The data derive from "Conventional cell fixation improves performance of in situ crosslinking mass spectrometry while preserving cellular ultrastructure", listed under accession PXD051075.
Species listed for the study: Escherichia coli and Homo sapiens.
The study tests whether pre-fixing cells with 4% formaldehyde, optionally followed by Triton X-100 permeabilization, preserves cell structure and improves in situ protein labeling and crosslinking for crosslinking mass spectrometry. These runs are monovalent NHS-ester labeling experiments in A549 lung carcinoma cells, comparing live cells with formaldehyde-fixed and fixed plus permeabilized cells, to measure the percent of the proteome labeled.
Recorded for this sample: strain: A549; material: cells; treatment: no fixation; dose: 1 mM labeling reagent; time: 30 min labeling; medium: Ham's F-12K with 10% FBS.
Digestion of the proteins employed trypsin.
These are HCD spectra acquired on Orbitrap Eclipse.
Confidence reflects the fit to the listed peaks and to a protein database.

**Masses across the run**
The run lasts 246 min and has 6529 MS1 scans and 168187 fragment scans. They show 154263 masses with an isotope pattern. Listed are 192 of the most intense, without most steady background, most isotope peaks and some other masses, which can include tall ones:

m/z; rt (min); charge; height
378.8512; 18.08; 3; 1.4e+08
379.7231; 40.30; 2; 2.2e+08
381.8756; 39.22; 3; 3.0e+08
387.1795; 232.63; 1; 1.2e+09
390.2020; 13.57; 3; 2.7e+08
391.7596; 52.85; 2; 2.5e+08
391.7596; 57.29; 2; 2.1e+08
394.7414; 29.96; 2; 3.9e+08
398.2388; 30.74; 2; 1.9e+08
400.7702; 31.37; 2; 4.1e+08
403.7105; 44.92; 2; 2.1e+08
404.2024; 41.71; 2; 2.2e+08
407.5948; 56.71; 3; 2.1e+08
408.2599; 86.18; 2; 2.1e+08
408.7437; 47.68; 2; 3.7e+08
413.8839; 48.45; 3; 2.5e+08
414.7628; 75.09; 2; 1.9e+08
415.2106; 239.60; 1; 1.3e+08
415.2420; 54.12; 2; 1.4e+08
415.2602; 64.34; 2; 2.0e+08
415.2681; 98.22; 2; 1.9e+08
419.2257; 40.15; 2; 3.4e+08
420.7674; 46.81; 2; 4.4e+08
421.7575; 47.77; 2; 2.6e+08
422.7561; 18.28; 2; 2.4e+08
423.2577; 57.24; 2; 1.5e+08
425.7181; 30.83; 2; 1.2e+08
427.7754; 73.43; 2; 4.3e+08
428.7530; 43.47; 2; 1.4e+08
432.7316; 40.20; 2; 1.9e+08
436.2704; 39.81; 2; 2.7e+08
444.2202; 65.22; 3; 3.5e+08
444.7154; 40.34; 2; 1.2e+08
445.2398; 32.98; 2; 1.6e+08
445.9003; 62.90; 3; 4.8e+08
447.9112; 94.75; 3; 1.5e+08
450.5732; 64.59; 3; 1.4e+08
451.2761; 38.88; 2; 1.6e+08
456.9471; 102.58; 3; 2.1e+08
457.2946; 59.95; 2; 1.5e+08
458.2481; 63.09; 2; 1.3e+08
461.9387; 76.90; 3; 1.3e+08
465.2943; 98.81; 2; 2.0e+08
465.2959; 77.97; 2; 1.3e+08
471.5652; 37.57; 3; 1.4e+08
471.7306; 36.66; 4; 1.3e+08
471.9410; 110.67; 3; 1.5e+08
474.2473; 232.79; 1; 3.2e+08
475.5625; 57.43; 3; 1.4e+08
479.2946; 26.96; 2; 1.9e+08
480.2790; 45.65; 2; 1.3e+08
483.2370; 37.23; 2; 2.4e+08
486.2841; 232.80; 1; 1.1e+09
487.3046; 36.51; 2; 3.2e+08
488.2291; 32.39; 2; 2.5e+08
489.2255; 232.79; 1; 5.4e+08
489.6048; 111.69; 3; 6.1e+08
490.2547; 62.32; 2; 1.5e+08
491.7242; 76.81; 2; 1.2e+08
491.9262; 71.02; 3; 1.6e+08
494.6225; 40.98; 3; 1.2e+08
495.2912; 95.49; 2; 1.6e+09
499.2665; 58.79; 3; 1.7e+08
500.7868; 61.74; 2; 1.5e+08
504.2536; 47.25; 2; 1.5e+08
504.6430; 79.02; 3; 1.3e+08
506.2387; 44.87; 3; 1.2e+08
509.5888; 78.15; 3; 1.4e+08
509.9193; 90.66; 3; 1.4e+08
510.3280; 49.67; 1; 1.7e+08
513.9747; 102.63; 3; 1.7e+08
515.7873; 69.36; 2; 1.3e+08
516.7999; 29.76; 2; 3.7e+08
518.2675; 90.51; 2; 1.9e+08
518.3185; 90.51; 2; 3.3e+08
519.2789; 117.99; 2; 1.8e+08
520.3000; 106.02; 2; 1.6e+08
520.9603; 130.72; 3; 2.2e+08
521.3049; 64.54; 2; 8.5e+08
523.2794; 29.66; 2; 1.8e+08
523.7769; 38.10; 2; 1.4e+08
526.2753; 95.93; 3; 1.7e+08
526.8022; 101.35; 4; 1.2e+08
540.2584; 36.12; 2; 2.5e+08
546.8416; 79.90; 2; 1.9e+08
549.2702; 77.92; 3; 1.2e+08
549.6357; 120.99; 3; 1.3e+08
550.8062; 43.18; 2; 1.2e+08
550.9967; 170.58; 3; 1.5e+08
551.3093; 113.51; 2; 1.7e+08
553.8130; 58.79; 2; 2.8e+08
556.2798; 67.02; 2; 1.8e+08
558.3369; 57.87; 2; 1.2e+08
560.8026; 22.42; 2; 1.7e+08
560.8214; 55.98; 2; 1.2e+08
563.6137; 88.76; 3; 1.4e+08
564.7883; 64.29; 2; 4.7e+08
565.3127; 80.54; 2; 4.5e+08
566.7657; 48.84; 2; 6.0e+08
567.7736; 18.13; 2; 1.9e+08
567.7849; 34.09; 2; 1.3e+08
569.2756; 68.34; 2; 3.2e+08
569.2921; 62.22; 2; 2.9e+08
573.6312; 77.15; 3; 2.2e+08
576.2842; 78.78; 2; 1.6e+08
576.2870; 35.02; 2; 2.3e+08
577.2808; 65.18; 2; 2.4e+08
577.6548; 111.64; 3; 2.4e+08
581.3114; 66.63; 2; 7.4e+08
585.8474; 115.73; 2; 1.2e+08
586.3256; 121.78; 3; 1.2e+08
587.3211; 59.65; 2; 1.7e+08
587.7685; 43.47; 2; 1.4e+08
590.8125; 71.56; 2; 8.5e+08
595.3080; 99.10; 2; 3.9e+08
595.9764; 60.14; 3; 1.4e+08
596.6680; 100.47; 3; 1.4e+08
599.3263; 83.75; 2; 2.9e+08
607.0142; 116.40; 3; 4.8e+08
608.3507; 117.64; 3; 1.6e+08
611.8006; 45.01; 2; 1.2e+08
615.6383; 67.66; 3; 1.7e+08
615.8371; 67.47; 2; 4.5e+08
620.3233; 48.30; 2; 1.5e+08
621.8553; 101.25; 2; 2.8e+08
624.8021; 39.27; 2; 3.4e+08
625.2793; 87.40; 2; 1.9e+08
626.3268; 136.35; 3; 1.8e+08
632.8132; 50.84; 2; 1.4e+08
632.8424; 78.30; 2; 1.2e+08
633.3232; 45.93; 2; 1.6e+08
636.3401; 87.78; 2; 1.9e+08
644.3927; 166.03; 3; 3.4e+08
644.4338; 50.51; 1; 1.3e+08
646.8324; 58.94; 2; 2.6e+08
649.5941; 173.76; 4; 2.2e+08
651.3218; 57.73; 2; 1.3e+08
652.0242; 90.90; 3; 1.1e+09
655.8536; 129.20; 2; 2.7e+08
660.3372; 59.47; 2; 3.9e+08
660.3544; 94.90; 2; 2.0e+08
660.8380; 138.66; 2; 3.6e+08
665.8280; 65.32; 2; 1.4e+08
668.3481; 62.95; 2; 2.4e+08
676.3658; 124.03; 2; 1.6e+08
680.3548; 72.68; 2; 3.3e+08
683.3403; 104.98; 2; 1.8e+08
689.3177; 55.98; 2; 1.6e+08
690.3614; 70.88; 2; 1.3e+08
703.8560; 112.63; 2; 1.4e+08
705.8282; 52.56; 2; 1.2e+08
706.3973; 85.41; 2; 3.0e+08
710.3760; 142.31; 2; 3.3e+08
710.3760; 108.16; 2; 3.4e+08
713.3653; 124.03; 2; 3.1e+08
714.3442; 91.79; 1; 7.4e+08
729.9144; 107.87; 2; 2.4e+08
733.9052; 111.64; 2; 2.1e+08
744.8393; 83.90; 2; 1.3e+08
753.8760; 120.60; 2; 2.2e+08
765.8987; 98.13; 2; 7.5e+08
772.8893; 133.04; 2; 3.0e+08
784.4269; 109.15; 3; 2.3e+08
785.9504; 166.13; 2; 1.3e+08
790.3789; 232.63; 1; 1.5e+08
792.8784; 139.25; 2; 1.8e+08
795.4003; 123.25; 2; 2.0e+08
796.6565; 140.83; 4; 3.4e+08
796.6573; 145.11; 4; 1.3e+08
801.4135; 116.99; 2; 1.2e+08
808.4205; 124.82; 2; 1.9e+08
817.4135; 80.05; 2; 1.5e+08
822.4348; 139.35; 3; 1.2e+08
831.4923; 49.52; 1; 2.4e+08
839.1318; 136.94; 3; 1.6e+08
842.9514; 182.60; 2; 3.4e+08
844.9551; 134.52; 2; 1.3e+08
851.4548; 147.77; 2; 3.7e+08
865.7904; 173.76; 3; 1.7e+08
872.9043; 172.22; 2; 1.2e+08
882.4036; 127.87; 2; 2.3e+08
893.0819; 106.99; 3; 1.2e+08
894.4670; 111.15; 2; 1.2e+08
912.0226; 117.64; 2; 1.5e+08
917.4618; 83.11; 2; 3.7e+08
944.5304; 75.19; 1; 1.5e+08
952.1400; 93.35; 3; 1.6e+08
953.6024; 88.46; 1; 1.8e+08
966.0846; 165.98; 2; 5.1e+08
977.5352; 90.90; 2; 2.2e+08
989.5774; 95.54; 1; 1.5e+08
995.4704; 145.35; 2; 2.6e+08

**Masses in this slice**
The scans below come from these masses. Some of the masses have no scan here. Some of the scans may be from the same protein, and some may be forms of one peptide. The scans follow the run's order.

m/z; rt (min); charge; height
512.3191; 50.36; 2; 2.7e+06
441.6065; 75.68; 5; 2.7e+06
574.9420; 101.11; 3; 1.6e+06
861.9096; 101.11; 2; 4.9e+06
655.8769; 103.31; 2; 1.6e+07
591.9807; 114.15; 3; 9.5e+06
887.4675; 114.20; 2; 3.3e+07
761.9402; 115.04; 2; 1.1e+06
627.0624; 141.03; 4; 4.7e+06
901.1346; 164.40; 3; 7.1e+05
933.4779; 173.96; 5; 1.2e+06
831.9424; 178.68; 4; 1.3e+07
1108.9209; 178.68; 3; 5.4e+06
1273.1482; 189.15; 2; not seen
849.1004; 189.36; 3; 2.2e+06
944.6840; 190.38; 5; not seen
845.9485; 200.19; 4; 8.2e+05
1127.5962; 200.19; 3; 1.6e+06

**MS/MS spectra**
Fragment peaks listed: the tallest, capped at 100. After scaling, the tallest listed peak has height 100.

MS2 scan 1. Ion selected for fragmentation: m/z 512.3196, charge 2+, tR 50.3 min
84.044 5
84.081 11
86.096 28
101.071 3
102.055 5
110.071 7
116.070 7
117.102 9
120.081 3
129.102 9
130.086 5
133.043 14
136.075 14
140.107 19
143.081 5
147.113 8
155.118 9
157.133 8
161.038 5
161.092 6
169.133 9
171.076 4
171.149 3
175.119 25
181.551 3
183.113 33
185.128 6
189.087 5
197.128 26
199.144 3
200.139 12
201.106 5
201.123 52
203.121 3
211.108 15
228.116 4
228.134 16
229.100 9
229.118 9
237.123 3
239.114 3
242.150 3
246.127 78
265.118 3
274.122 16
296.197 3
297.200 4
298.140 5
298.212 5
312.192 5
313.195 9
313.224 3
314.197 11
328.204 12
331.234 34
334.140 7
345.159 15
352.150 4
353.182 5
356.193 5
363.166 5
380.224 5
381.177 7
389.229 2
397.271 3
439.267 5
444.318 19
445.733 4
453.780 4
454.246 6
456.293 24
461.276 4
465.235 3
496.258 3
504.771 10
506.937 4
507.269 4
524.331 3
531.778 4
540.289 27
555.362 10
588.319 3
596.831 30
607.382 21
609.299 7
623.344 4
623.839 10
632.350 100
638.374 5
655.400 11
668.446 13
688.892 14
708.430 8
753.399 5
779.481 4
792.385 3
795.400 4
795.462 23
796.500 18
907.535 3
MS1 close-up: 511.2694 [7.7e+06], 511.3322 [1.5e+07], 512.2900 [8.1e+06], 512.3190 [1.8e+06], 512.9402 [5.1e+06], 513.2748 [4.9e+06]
Sequence: VQQLVPK(prop)R [probable]
Assignments: 86.096 Imm-L/I, 175.119 y(1), 456.293 y(3), 796.500 y(6), 228.134 b(2), 211.108 b(2)-NH3, 668.446 y(5), 200.139 a(2), 555.362 y(4), 356.193 b(3), 439.267 y(3)-NH3, 84.044 Imm-Q-NH3, 779.481 y(6)-NH3, 101.071 Imm-Q, 907.535 y(7)-NH3

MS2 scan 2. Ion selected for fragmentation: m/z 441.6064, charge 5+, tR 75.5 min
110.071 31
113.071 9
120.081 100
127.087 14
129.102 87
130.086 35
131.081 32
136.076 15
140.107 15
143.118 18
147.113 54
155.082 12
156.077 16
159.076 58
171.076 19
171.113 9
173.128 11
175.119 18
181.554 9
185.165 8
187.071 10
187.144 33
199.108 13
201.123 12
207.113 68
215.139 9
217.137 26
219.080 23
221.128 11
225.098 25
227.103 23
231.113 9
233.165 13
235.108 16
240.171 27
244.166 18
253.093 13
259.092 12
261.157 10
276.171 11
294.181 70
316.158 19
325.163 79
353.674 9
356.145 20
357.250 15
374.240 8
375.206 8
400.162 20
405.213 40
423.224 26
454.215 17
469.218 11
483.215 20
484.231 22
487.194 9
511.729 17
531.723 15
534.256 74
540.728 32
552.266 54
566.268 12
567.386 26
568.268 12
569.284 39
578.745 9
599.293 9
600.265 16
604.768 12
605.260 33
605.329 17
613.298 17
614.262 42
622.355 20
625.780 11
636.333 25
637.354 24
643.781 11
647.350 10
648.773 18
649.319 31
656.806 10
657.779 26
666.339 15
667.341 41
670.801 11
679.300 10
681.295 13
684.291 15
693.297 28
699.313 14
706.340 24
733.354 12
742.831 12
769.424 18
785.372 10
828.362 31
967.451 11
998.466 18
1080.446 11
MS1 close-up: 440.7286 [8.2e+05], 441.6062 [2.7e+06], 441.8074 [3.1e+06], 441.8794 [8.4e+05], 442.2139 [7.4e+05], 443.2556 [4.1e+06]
Sequence: ASFN(deam)HFDKDHGGALGPEEFK [favoured]
Assignments: 120.081 Imm-F, 129.102 y(1)-H2O, 325.163 y(5)++, 534.256 y(4)-H2O, 294.181 y(2), 159.076 b(2), 552.266 y(4), 147.113 y(1), 405.213 y(3)-H2O, 130.086 y(1)-NH3, 131.081 a(2), 110.071 Imm-H, 649.319 y(5), 693.297 b(13)++, 423.224 y(3), 657.779 b(12)++, 706.340 y(6), 356.145 internal PEE, 400.162 internal FN(deam)H, 316.158 y(5)-H2O++, 648.773 b(12)-H2O++, 684.291 b(13)-H2O++, 276.171 y(2)-H2O, 353.674 y(6)++, 487.194 internal SFN(deam)H

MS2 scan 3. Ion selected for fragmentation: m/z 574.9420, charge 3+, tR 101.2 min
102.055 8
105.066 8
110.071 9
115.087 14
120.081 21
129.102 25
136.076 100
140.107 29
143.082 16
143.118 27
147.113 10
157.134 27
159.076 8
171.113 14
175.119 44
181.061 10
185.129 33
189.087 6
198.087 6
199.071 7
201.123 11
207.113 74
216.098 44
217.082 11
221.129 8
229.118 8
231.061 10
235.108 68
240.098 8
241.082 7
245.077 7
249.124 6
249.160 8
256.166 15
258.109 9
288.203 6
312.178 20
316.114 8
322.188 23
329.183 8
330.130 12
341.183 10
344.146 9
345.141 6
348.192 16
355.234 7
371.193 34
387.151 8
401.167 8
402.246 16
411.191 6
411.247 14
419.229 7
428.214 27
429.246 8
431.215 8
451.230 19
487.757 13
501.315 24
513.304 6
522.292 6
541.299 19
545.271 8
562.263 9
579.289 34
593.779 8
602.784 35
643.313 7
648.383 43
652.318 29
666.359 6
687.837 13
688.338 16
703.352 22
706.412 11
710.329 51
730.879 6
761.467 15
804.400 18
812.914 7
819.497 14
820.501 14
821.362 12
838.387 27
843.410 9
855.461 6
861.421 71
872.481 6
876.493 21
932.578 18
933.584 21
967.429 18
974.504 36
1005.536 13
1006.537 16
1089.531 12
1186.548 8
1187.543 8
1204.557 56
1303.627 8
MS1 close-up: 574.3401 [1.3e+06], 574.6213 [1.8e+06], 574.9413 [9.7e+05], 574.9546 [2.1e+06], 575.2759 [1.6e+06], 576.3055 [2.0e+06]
Sequence: DAK(prop)GISQEQMQEFR [probable]
Assignments: 710.329 y(5), 175.119 y(1), 579.289 y(4), 371.193 b(3), 838.387 y(6), 428.214 b(4), 322.188 y(2), 120.081 Imm-F, 451.230 y(3), 541.299 b(5), 804.400 y(13)++, 967.429 y(7), 821.362 y(6)-NH3, 562.263 y(4)-NH3, 102.055 Imm-E, 329.183 internal ISQ, 159.076 a(2), 355.234 internal K(prop)GI, 513.304 a(5), 345.141 internal SQE, 411.191 b(4)-NH3

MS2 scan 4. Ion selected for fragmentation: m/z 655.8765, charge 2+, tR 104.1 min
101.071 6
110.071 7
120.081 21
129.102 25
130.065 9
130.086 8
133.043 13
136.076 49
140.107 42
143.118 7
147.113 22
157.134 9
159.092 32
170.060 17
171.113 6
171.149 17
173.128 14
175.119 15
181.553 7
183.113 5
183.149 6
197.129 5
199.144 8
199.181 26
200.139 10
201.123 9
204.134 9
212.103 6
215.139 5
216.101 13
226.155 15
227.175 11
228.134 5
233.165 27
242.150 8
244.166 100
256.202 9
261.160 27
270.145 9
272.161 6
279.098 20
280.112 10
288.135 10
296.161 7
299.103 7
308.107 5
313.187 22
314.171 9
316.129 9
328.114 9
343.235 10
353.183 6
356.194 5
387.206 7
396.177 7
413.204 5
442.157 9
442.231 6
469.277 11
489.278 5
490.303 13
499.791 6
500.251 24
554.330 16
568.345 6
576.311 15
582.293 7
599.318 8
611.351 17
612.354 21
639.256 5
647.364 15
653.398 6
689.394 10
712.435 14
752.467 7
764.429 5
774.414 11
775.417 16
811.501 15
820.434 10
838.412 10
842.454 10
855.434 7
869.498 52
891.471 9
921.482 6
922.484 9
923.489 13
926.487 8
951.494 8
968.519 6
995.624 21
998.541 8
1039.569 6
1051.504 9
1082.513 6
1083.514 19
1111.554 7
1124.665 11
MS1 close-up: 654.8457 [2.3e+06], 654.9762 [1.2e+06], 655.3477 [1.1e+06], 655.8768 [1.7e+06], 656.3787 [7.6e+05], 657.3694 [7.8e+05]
Sequence: WEK(prop)VQQLVPK [probable]
Assignments: 244.166 y(2), 159.092 Imm-W, 129.102 y(1)-H2O, 500.251 b(3), 147.113 y(1), 995.624 y(8), 226.155 y(2)-H2O, 647.364 p-NH3++, 811.501 y(7), 712.435 y(6), 1124.665 y(9), 469.277 internal VQQL, 343.235 y(3), 288.135 a(2), 838.412 b(6)-NH3, 316.129 b(2), 130.086 y(1)-NH3, 599.318 b(4), 951.494 b(7)-NH3, 855.434 b(6), 582.293 b(4)-NH3, 968.519 b(7), 101.071 Imm-Q, 356.194 internal VQQ

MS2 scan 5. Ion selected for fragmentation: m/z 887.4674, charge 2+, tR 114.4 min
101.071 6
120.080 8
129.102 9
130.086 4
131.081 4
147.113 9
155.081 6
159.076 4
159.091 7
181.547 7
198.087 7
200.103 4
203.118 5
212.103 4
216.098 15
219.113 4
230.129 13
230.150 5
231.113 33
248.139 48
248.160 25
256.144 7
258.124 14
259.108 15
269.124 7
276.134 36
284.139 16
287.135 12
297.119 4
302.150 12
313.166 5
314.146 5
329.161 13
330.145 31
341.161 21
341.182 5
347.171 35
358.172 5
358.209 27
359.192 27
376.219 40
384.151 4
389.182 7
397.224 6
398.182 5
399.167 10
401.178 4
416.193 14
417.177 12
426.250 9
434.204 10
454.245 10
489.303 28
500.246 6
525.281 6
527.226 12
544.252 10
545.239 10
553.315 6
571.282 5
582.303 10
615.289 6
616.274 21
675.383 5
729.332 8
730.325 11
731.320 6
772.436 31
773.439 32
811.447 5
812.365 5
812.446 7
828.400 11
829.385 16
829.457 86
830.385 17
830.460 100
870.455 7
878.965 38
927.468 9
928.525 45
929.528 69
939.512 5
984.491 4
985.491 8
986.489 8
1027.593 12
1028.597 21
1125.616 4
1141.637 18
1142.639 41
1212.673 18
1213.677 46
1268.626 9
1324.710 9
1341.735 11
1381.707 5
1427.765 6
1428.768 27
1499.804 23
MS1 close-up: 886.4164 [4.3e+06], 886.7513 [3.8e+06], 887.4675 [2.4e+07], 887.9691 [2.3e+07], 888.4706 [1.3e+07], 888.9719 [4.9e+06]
Sequence: QFASQANVVGPWIQTK [secure]
Assignments: 829.457 y(7), 248.139 a(2), 928.525 y(8), 376.219 y(3), 276.134 b(2), 347.171 b(3), 772.436 y(6), 330.145 b(3)-NH3, 489.303 y(4), 359.192 y(3)-NH3, 358.209 y(3)-H2O, 248.160 y(2), 616.274 b(6)-NH3, 341.161 internal GPW, 1212.673 y(11), 1141.637 y(10), 830.385 b(8)-NH3 iso1, 284.139 internal PW, 829.385 b(8)-NH3, 216.098 internal SQ, 259.108 b(2)-NH3, 416.193 b(4)-H2O, 258.124 b(2)-H2O, 329.161 b(3)-H2O, 417.177 b(4)-NH3, 1027.593 y(9), 287.135 internal ASQ, 828.400 b(8)-H2O, 454.245 internal GPWI, 544.252 b(5)-H2O, 434.204 b(4), 545.239 b(5)-NH3, 129.102 y(1)-H2O, 147.113 y(1), 927.468 b(9)-H2O, 120.080 Imm-F, 729.332 b(7)-H2O, 198.087 internal SQ-H2O, 269.124 internal ASQ-H2O, 256.144 internal PW-CO, 159.091 Imm-W, 397.224 internal PWI, 1427.765 y(13), 101.071 a(1), 615.289 b(6)-H2O, 525.281 internal PWIQ, 155.081 internal GP, 314.146 internal QAN, 358.172 internal ASQA, 811.447 y(7)-H2O, 675.383 y(5), 230.150 y(2)-H2O, 131.081 internal AS-CO, 130.086 y(1)-NH3, 200.103 internal QA, 984.491 b(10)-H2O, 401.178 internal SQAN, 159.076 internal AS, 219.113 internal FA

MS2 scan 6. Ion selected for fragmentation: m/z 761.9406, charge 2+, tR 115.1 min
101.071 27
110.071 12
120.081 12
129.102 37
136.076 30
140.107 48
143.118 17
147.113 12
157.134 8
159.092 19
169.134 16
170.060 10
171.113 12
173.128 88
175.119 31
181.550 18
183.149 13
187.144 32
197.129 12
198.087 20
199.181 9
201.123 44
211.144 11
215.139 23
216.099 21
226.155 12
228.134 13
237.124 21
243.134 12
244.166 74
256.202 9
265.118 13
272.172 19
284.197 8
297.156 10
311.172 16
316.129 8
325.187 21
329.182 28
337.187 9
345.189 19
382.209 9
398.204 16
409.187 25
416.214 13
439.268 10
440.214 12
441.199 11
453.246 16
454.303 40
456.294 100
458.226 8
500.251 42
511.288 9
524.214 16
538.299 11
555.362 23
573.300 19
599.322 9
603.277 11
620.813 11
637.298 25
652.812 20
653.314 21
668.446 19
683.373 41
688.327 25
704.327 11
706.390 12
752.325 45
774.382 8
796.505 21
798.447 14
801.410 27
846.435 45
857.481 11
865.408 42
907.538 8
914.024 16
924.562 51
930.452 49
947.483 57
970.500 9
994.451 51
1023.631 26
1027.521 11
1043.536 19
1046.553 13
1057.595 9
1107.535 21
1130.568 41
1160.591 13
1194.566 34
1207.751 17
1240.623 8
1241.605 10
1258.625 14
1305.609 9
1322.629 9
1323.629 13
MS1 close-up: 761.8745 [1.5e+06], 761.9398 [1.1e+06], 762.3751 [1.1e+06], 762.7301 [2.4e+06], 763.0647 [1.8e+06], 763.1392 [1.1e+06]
Against scan 4, the neutral mass is about 212.13 Da heavier. The peaks in common include that scan's b(2), b(3) and b(4). Moved by the same mass: that scan's y(2) to 456.294 (y(3) here), y(3) to 555.362 (y(4) here), y(6) to 924.562 (y(7) here), y(7) to 1023.631 (y(8) here), y(8) to 1207.751 (y(9) here).
Sequence: WEK(prop)VQQLVPK(prop)R [probable]
Assignments: 456.294 y(3), 924.562 y(7), 500.251 b(3), 175.119 y(1), 101.071 Imm-Q, 1023.631 y(8), 555.362 y(4), 796.505 y(6), 668.446 y(5), 159.092 Imm-W, 1207.751 y(9), 439.268 y(3)-NH3, 599.322 b(4), 907.538 y(7)-NH3, 316.129 b(2)

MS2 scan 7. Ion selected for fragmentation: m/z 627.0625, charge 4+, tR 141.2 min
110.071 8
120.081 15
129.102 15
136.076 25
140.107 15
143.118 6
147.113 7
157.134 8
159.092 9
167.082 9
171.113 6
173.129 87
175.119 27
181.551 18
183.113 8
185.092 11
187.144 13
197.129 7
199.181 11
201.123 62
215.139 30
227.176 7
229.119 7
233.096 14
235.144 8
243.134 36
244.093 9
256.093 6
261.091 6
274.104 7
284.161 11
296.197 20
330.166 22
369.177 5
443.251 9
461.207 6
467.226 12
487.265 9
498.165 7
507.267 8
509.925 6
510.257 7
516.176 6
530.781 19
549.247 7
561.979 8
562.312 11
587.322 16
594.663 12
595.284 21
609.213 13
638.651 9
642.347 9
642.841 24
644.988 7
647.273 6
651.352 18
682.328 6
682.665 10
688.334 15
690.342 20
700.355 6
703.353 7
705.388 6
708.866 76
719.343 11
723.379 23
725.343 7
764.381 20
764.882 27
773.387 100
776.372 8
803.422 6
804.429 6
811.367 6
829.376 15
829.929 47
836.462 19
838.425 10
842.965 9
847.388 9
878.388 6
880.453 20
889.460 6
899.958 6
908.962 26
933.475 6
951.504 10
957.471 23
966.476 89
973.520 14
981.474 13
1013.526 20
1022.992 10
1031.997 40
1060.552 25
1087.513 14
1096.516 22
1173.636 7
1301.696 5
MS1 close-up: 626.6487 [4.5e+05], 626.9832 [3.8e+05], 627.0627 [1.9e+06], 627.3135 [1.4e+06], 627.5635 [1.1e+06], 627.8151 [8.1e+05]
Sequence: ISIEMN(deam)GTLEDQLSHLKQYER [secure]
Assignments: 773.387 y(12)++, 966.476 y(16)++, 173.129 a(2), 708.866 y(11)++, 201.123 b(2), 829.929 y(13)++, 1031.997 y(17)++, 243.134 internal IE, 215.139 internal TL, 764.882 y(12)-H2O++ iso1, 175.119 y(1), 908.962 y(15)++, 1060.552 y(8), 136.076 Imm-Y, 642.841 y(10)-NH3++, 723.379 y(5), 957.471 y(16)-H2O++, 1096.516 y(18)++, 330.166 internal SIE, 595.284 y(4), 764.381 y(12)-H2O++, 880.453 y(14)++, 296.197 b(3)-H2O, 530.781 y(8)++, 836.462 y(6), 651.352 y(10)++, 587.322 y(9)++, 829.376 b(8)-H2O, 688.334 y(17)+++, 1087.513 y(18)-H2O++, 233.096 internal EM-CO, 973.520 y(7), 187.144 internal TL-CO, 467.226 y(3), 1022.992 y(17)-H2O++, 847.388 b(8), 443.251 b(4), 244.093 internal DQ, 642.347 y(10)-H2O++, 487.265 y(7)++, 183.113 b(2)-H2O, 110.071 Imm-H, 1173.636 y(9), 274.104 internal N(deam)GT, 197.129 internal TL-H2O, 899.958 y(15)-H2O++, 261.091 internal EM, 256.093 internal N(deam)GT-H2O, 461.207 internal SIEM, 700.355 y(11)-NH3++, 1301.696 y(10)

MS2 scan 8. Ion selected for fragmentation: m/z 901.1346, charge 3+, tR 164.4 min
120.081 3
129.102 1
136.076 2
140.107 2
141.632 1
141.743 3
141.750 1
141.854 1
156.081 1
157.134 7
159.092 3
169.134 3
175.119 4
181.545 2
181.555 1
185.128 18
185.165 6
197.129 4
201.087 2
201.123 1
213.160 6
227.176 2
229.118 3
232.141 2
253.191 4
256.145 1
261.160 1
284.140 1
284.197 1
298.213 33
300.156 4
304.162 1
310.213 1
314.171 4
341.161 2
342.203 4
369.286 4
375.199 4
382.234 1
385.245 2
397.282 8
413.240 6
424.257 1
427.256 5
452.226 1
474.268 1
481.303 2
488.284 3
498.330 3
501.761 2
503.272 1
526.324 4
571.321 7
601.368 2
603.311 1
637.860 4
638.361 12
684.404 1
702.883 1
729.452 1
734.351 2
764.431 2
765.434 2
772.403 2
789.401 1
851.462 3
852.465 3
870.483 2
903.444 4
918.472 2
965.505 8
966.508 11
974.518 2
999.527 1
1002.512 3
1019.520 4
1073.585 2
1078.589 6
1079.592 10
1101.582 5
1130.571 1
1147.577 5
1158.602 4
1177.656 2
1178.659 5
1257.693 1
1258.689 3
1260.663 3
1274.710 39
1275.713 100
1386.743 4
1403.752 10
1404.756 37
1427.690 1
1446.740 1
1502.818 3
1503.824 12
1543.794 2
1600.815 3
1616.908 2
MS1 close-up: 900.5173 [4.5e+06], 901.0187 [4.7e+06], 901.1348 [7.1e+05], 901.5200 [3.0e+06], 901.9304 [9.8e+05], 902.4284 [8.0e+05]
Sequence: RQFASQANVVGPWIQTK(prop)MEEIGR [uncertain]
Assignments: 1101.582 b(10), 1147.577 y(9), 1158.602 b(11), 175.119 y(1), 1019.520 y(8), 903.444 b(8), 1002.512 b(9), 1600.815 y(13), 159.092 Imm-W, 120.081 Imm-F, 1260.663 y(10), 734.351 y(6), 1543.794 y(12), 918.472 y(7), 501.761 b(9)++, 1073.585 a(10), 974.518 a(9), 772.403 y(12)++, 232.141 y(2), 474.268 y(4), 452.226 b(8)++, 603.311 y(5), 503.272 b(4), 1446.740 y(11), 789.401 b(7)

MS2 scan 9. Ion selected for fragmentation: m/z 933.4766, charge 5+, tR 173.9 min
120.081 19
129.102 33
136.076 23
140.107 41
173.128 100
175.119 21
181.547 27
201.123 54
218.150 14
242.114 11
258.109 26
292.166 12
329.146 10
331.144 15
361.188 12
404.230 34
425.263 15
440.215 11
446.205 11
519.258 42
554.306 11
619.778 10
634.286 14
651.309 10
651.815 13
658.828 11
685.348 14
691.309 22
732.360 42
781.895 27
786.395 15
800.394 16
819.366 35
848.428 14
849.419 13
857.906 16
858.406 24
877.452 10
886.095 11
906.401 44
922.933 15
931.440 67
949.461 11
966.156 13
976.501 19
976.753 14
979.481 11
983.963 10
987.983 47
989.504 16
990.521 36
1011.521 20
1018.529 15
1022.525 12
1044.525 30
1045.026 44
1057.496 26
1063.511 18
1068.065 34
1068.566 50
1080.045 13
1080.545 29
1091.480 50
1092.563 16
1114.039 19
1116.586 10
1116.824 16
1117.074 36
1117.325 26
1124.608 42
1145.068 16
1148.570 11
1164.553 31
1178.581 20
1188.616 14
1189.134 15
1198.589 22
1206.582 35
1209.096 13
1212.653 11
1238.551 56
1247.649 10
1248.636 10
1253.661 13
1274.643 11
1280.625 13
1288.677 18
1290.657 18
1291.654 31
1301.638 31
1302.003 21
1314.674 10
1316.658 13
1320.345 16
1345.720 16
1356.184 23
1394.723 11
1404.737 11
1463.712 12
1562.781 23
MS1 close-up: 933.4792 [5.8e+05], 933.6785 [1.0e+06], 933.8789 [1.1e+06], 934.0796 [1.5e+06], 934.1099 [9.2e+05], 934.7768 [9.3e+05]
Sequence: SIVDYKPNLDLLEQQHQLIQEALIFDNK(prop)HTNYTMEHIR [probable]
Assignments: 173.128 a(2), 931.440 y(14)++, 201.123 b(2), 1068.566 b(18)++ iso1, 987.983 y(15)++, 1045.026 y(16)++ iso1, 1124.608 b(19)++, 1068.065 b(18)++, 1164.553 y(9), 1044.525 y(16)++, 1080.545 y(17)++ iso1, 858.406 y(13)++ iso1, 136.076 Imm-Y, 175.119 y(1), 1011.521 b(17)++, 120.081 Imm-F, 1288.677 b(22)++, 1063.511 y(8), 857.906 y(13)++, 800.394 y(12)++, 786.395 y(6), 425.263 y(3), 922.933 y(14)-NH3++, 685.348 y(5), 1080.045 y(17)++, 651.815 y(10)++ iso1, 949.461 y(7), 440.215 internal PNLD, 554.306 y(4), 329.146 internal QEA, 651.309 y(10)++

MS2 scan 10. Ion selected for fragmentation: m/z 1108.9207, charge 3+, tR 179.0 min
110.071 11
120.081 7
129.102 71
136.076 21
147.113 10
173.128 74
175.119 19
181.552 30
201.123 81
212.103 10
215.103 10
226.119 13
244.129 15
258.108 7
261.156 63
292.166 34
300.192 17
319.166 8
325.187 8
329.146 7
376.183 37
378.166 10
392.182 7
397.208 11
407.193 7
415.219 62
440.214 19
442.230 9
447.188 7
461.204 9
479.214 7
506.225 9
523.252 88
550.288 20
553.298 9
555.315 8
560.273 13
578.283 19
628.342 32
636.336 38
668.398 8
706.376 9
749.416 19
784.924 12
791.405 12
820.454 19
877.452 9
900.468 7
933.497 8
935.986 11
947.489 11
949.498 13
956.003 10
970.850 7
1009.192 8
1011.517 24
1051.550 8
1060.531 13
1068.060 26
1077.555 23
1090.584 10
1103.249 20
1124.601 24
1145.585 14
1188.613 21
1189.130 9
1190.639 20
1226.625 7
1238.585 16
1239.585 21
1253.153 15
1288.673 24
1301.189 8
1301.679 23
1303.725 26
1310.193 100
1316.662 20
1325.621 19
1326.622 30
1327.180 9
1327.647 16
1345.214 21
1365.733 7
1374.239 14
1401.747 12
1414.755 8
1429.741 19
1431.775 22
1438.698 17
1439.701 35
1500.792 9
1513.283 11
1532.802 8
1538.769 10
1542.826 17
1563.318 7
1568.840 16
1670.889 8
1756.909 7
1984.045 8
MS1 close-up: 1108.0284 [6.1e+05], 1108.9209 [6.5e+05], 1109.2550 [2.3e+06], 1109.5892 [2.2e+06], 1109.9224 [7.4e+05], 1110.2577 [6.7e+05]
Relative to scan 9, the neutral mass is about 1338.61 Da lighter. Shared peaks include scan 9's b(2), b(17)++, b(18)++, b(19)++ and b(22)++.
Sequence: SIVDYKPNLDLLEQQHQLIQEALIFDNK [secure]
Assignments: 1310.193 y(22)++, 523.252 y(4), 201.123 b(2), 173.128 a(2), 129.102 y(1)-H2O, 261.156 y(2), 415.219 b(4), 636.336 y(5), 376.183 y(3), 292.166 internal YK, 1303.725 y(11), 1068.060 b(18)++, 1288.673 b(22)++, 1011.517 b(17)++, 1124.601 b(19)++, 1077.555 y(9), 1301.679 y(22)-NH3++, 1431.775 y(12), 136.076 Imm-Y, 1345.214 b(23)++, 550.288 a(5), 1103.249 p-NH3+++, 1190.639 y(10), 820.454 y(7), 440.214 internal PNLD, 578.283 b(5), 749.416 y(6), 300.192 b(3), 1568.840 y(13), 1253.153 b(21)++, 244.129 y(2)-NH3, 1145.585 b(10), 1374.239 y(23)++, 949.498 y(8), 1060.531 y(9)-NH3, 560.273 b(5)-H2O, 1401.747 b(24)++, 784.924 y(13)++, 947.489 b(16)++, 397.208 b(4)-H2O, 1513.283 y(25)++, 110.071 Imm-H, 212.103 internal PN, 378.166 internal VDY, 1090.584 y(18)++, 147.113 y(1), 215.103 internal VD, 506.225 y(4)-NH3, 1500.792 b(13), 706.376 b(6), 553.298 internal PNLDL, 442.230 internal IQEA, 1009.192 y(25)+++, 1301.189 y(22)-H2O++, 1532.802 b(26)++, 325.187 internal PNL, 1414.755 y(12)-NH3, 407.193 internal DYK, 1365.733 y(23)-NH3++, 120.081 Imm-F, 1756.909 b(15), 258.108 internal EQ, 329.146 internal QEA

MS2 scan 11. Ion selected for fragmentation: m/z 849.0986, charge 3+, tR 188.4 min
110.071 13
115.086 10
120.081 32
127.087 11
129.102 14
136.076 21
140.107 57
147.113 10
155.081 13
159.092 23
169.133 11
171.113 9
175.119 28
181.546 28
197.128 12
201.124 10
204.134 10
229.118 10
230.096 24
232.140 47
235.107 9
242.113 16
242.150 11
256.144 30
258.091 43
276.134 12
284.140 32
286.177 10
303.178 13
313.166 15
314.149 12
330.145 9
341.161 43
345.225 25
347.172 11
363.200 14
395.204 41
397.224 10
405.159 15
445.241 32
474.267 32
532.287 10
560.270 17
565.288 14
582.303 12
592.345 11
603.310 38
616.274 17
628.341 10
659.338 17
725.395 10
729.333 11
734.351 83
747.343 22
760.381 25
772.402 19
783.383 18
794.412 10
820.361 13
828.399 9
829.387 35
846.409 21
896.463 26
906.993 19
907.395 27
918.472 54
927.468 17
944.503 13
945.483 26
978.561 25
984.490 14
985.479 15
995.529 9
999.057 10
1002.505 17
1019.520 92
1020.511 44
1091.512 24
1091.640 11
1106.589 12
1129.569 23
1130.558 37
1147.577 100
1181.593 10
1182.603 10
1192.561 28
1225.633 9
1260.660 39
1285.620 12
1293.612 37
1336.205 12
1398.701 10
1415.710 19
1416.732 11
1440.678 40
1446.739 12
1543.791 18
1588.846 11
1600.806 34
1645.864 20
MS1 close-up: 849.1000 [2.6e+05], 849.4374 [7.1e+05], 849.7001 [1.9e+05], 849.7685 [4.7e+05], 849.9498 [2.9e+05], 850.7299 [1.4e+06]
Compared with scan 5, the neutral mass is about 771.35 Da heavier. The peaks in common include scan 5's b(2) and b(3). Moved by the same mass: that scan's y(1) to 918.472 (y(7) here), y(2) to 1019.520 (y(8) here), y(3) to 1147.577 (y(9) here), y(4) to 1260.660 (y(10) here), y(5) to 1446.739 (y(11) here).
Sequence: QFASQANVVGPWIQTK(prop)MEEIGR [probable]
Assignments: 1147.577 y(9), 1019.520 y(8), 734.351 y(6), 918.472 y(7), 232.140 y(2), 341.161 internal GPW, 1260.660 y(10), 603.310 y(5), 1130.558 y(9)-NH3, 829.387 b(8)-NH3, 1600.806 y(13), 474.267 y(4), 284.140 internal PW, 120.081 Imm-F, 256.144 internal PW-CO, 175.119 y(1), 945.483 b(9), 345.225 y(3), 159.092 Imm-W, 1129.569 y(9)-H2O, 747.343 b(7), 846.409 b(8), 772.402 y(12)++, 1543.791 y(12), 1002.505 b(10), 616.274 b(6)-NH3, 927.468 b(9)-H2O, 985.479 b(10)-NH3, 984.490 b(10)-H2O, 565.288 y(9)-H2O++, 155.081 internal GP, 276.134 b(2), 1446.739 y(11), 127.087 internal GP-CO, 242.150 internal IQ, 729.333 b(7)-H2O, 347.172 b(3), 397.224 internal PWI, 286.177 internal TK(prop), 828.399 b(8)-H2O, 330.145 b(3)-NH3, 171.113 internal IG

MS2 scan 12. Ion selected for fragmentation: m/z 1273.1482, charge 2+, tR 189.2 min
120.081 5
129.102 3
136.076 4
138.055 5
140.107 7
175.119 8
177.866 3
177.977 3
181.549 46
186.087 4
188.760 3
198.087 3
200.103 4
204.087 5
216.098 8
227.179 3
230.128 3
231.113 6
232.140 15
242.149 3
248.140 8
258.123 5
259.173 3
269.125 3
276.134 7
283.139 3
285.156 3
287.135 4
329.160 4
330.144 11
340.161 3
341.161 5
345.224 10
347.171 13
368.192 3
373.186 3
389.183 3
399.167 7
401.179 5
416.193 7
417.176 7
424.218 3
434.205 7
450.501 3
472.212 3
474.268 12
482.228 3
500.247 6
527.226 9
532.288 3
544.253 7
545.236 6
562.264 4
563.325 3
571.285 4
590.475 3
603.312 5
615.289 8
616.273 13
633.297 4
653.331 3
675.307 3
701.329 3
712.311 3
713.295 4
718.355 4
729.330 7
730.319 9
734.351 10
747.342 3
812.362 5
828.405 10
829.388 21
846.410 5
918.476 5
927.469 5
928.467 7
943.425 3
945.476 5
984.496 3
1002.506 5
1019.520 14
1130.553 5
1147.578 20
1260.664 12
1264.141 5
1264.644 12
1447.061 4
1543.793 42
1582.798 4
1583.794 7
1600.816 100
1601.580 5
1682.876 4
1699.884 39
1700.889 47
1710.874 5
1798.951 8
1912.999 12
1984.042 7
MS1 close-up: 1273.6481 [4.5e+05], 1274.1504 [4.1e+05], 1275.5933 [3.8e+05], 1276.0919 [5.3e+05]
Same neutral mass as scan 11, in a different charge state. Recurring here: scan 11's y(5), y(6), y(7), y(8), y(9), y(10), y(12) and y(13).
Sequence: QFASQANVVGPWIQTK(prop)MEEIGR [probable]
Assignments: 1600.816 y(13), 1700.889 y(14) iso1, 1543.793 y(12), 1699.884 y(14), 829.388 b(8)-NH3, 1147.578 y(9), 232.140 y(2), 1019.520 y(8), 616.273 b(6)-NH3, 347.171 b(3), 474.268 y(4), 1260.664 y(10), 1912.999 y(16), 1264.644 p-NH3++, 330.144 b(3)-NH3, 734.351 y(6), 828.405 b(8)-H2O, 345.224 y(3), 730.319 b(7)-NH3, 175.119 y(1), 248.140 a(2), 1798.951 y(15), 216.098 internal SQ, 615.289 b(6)-H2O, 1984.042 y(17), 416.193 b(4)-H2O, 434.205 b(4), 276.134 b(2), 729.330 b(7)-H2O, 544.253 b(5)-H2O, 1583.794 y(13)-NH3, 417.176 b(4)-NH3, 545.236 b(5)-NH3, 1002.506 b(10), 341.161 internal GPW, 918.476 y(7), 927.469 b(9)-H2O, 120.081 Imm-F, 1264.141 p-H2O++, 603.312 y(5), 945.476 b(9), 258.123 b(2)-H2O, 401.179 internal SQAN, 846.410 b(8), 1130.553 y(9)-NH3, 329.160 b(3)-H2O, 200.103 internal QA, 633.297 b(6), 1582.798 y(13)-H2O, 287.135 internal ASQ, 562.264 b(5), 186.087 internal AN, 269.125 internal ASQ-H2O, 984.496 b(10)-H2O, 242.149 internal IQ, 198.087 internal SQ-H2O, 285.156 internal ANV, 747.342 b(7)

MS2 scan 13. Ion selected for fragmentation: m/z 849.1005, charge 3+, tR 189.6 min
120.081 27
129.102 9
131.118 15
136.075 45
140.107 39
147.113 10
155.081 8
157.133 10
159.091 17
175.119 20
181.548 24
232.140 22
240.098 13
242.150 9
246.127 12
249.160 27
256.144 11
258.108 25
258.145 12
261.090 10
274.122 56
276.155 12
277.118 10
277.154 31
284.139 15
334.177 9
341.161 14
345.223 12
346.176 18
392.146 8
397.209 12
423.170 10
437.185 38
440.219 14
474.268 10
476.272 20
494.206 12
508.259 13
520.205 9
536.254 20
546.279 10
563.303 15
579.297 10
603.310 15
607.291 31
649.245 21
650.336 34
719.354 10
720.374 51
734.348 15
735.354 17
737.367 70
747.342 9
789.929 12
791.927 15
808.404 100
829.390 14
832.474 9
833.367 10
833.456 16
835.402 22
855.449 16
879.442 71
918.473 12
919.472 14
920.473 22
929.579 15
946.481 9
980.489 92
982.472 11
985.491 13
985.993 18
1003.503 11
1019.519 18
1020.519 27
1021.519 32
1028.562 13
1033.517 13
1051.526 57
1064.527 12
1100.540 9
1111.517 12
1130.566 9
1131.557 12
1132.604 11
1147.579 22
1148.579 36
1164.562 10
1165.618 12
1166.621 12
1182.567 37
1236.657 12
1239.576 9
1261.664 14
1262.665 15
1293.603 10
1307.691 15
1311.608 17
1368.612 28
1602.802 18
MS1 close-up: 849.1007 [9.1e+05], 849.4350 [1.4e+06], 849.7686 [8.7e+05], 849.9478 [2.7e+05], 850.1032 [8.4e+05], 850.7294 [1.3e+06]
Sequence: QFASQANVVGPWIQTK(prop)MEEIGR [uncertain]
Assignments: 1148.579 b(20)-H2O++, 120.081 Imm-F, 1147.579 y(9), 232.140 y(2), 175.119 y(1), 1019.519 y(8), 159.091 Imm-W, 603.310 y(5), 734.348 y(6), 829.390 b(8)-NH3, 919.472 y(7) iso1, 918.473 y(7), 345.223 y(3), 474.268 y(4), 747.342 b(7)

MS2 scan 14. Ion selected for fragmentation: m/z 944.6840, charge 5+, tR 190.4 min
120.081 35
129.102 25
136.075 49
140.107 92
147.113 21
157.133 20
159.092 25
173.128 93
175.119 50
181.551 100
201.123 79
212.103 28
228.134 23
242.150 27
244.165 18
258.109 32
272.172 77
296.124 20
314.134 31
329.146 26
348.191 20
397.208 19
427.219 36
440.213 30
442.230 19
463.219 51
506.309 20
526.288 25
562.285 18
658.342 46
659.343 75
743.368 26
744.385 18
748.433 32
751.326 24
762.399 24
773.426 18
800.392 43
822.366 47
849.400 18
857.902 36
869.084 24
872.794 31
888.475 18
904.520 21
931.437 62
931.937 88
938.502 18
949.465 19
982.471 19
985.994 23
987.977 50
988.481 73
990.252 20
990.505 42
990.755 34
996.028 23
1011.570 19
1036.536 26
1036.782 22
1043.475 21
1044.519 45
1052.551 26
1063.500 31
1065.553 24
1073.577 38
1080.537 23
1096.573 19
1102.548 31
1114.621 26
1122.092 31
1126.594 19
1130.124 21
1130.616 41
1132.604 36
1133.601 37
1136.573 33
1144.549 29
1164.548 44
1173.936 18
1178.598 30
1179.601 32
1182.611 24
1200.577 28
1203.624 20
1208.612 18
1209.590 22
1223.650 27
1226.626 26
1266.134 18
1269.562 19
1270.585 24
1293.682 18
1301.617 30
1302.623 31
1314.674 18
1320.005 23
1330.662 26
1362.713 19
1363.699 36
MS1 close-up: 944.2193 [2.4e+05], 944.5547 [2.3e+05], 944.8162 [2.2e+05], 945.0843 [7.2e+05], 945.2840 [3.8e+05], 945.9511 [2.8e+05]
Sequence: SIVDYK(prop)PNLDLLEQQHQLIQEALIFDNK(prop)HTNYTMEHIR [uncertain]
Assignments: 173.128 a(2), 931.937 y(14)++ iso1, 201.123 b(2), 988.481 y(15)++ iso1, 931.437 y(14)++, 463.219 internal DYK(prop), 175.119 y(1), 987.977 y(15)++, 136.075 Imm-Y, 1044.519 y(16)++, 1164.548 y(9), 800.392 y(12)++, 857.902 y(13)++, 120.081 Imm-F, 1063.500 y(8), 1302.623 y(10) iso1, 440.213 internal PNLD, 1301.617 y(10), 1144.549 y(18)++, 329.146 internal QEA, 743.368 y(11)++, 762.399 b(6), 1320.005 y(32)+++, 949.465 y(7), 397.208 b(4)-H2O, 442.230 internal IQEA, 744.385 b(6)-H2O, 849.400 y(13)-NH3++, 562.285 internal VDYK(prop)

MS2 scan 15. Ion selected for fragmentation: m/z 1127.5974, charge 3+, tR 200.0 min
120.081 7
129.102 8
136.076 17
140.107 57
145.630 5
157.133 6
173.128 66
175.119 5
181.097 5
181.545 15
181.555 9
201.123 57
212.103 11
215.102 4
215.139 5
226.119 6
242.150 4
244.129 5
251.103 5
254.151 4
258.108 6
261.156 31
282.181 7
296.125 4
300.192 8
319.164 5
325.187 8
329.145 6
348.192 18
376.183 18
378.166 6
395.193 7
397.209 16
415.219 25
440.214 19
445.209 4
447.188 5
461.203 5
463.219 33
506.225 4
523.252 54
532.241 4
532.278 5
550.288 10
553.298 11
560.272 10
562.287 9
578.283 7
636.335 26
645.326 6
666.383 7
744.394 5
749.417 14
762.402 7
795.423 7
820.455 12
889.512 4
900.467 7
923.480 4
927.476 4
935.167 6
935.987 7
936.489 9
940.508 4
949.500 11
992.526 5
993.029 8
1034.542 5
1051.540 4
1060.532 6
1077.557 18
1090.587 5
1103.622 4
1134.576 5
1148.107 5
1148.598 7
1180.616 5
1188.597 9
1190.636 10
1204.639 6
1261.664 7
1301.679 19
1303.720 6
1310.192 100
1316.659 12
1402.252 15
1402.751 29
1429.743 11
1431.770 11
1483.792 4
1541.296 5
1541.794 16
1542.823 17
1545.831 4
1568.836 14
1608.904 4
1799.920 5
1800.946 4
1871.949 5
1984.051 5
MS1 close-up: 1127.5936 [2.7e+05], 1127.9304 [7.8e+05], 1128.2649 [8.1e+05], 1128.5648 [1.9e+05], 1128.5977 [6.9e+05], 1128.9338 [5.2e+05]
Relative to scan 10, this peptide measures about 56.03 Da heavier. Recurring here: scan 10's y(8), y(9), y(10), y(11), y(12), y(13), y(18)++ and y(22)++. Moved by the same mass, divided by the ion's charge: scan 10's b(6) to 762.402, y(23)++ to 1402.252, y(25)++ to 1541.296.
Sequence: SIVDYK(prop)PNLDLLEQQHQLIQEALIFDNK [probable]
Assignments: 1310.192 y(22)++, 173.128 a(2), 201.123 b(2), 523.252 y(4), 463.219 internal DYK(prop), 261.156 y(2), 1402.751 y(23)++ iso1, 636.335 y(5), 415.219 b(4), 440.214 internal PNLD, 1301.679 y(22)-NH3++, 1077.557 y(9), 348.192 internal YK(prop), 376.183 y(3), 136.076 Imm-Y, 397.209 b(4)-H2O, 1541.794 y(25)++ iso1, 1402.252 y(23)++, 749.417 y(6), 1568.836 y(13), 820.455 y(7), 553.298 internal PNLDL, 949.500 y(8), 212.103 internal PN, 1431.770 y(12), 550.288 a(5), 1190.636 y(10), 560.272 b(5)-H2O, 562.287 internal VDYK(prop), 325.187 internal PNL, 300.192 b(3), 129.102 y(1)-H2O, 578.283 b(5), 1148.598 y(19)++ iso1, 282.181 b(3)-H2O, 666.383 internal PNLDLL, 762.402 b(6), 120.081 Imm-F, 1261.664 y(21)++, 1060.532 y(9)-NH3, 1204.639 y(20)++, 1303.720 y(11), 329.145 internal QEA, 258.108 internal EQ, 378.166 internal VDY, 244.129 y(2)-NH3, 744.394 b(6)-H2O, 1090.587 y(18)++, 1541.296 y(25)++, 1148.107 y(19)++, 1483.792 y(24)++, 215.102 internal VD, 506.225 y(4)-NH3, 242.150 internal QL

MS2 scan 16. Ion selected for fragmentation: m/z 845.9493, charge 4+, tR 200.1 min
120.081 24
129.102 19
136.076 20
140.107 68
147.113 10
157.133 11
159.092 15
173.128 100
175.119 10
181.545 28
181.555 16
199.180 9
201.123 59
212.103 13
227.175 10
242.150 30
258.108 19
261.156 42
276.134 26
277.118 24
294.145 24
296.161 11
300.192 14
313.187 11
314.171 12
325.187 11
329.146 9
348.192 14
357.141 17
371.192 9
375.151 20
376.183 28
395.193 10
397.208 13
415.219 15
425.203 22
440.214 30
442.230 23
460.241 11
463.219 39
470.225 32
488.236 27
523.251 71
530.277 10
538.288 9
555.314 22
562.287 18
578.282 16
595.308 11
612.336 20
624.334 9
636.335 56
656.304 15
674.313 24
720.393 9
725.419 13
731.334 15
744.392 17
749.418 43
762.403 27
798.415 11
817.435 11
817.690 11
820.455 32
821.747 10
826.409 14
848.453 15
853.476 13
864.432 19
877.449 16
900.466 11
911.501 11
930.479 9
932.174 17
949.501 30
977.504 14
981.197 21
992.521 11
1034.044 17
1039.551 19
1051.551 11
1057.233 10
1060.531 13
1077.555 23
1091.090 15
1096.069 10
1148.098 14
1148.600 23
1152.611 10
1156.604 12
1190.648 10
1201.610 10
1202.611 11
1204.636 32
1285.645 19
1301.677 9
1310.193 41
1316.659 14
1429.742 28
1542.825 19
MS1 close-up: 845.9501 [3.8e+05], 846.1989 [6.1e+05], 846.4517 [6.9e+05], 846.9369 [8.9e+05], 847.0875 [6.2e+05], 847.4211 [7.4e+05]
The same neutral mass as scan 15, at another charge and at about the same time. Shared peaks include scan 15's y(6), y(7), y(8), y(9), y(10), y(19)++, y(20)++ and y(22)++.
Sequence: SIVDYK(prop)PNLDLLEQQHQLIQEALIFDNK [probable]
Assignments: 173.128 a(2), 523.251 y(4), 201.123 b(2), 636.335 y(5), 749.418 y(6), 261.156 y(2), 1310.193 y(22)++, 463.219 internal DYK(prop), 820.455 y(7), 1204.636 y(20)++, 440.214 internal PNLD, 242.150 internal QL, 949.501 y(8), 376.183 y(3), 762.403 b(6), 120.081 Imm-F, 1077.555 y(9), 1148.600 y(19)++ iso1, 442.230 internal IQEA, 136.076 Imm-Y, 129.102 y(1)-H2O, 258.108 internal EQ, 562.287 internal VDYK(prop), 744.392 b(6)-H2O, 1034.044 y(17)++, 578.282 b(5), 415.219 b(4), 1148.098 y(19)++, 348.192 internal YK(prop), 977.504 y(16)++, 300.192 b(3), 212.103 internal PN, 1060.531 y(9)-NH3, 397.208 b(4)-H2O, 314.171 internal EAL, 1202.611 b(10) iso1, 296.161 internal EAL-H2O, 325.187 internal PNL, 1152.611 b(19)++, 147.113 y(1), 227.175 internal LL, 530.277 y(9)-H2O++, 1190.648 y(10), 1201.610 b(10), 1096.069 b(18)++, 199.180 internal LL-CO, 1301.677 y(22)-NH3++, 329.146 internal QEA, 371.192 internal LEQ

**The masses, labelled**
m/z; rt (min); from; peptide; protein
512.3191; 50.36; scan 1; VQQLVPK(prop)R; ACTN4
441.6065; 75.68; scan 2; ASFN(deam)HFDKDHGGALGPEEFK (uncertain); ACTN4, if the peptide is right
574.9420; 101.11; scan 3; DAK(prop)GISQEQMQEFR; ACTN4
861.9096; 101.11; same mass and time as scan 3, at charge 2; DAK(prop)GISQEQMQEFR; ACTN4
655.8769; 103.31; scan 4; WEK(prop)VQQLVPK; ACTN4
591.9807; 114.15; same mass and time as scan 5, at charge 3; QFASQANVVGPWIQTK; ACTN4
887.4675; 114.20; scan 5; QFASQANVVGPWIQTK; ACTN4
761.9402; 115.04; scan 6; WEK(prop)VQQLVPK(prop)R; ACTN4
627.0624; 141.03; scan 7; ISIEMN(deam)GTLEDQLSHLKQYER; ACTN4
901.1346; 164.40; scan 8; RQFASQANVVGPWIQTK(prop)MEEIGR (only a guess); ACTN4, if the peptide is right
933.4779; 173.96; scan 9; SIVDYKPNLDLLEQQHQLIQEALIFDNK(prop)HTNYTMEHIR; ACTN4
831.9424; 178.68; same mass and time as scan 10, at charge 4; SIVDYKPNLDLLEQQHQLIQEALIFDNK; ACTN4
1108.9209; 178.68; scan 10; SIVDYKPNLDLLEQQHQLIQEALIFDNK; ACTN4
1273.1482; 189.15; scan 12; QFASQANVVGPWIQTK(prop)MEEIGR; ACTN4
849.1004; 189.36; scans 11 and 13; QFASQANVVGPWIQTK(prop)MEEIGR; ACTN4
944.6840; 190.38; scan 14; SIVDYK(prop)PNLDLLEQQHQLIQEALIFDNK(prop)HTNYTMEHIR (only a guess); ACTN4, if the peptide is right
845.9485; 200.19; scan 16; SIVDYK(prop)PNLDLLEQQHQLIQEALIFDNK; ACTN4
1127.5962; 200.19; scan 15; SIVDYK(prop)PNLDLLEQQHQLIQEALIFDNK; ACTN4

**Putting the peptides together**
- Scans 1, 3, 4, 5, 6, 7, 9, 10, 11, 12, 15 and 16: 9 peptides of Alpha-actinin-4 (ACTN4, O43707). These scans cover residues 623-633, 653-733 and 758-771 of its 911 residues. Scans 2, 8, 13 and 14 may belong here too.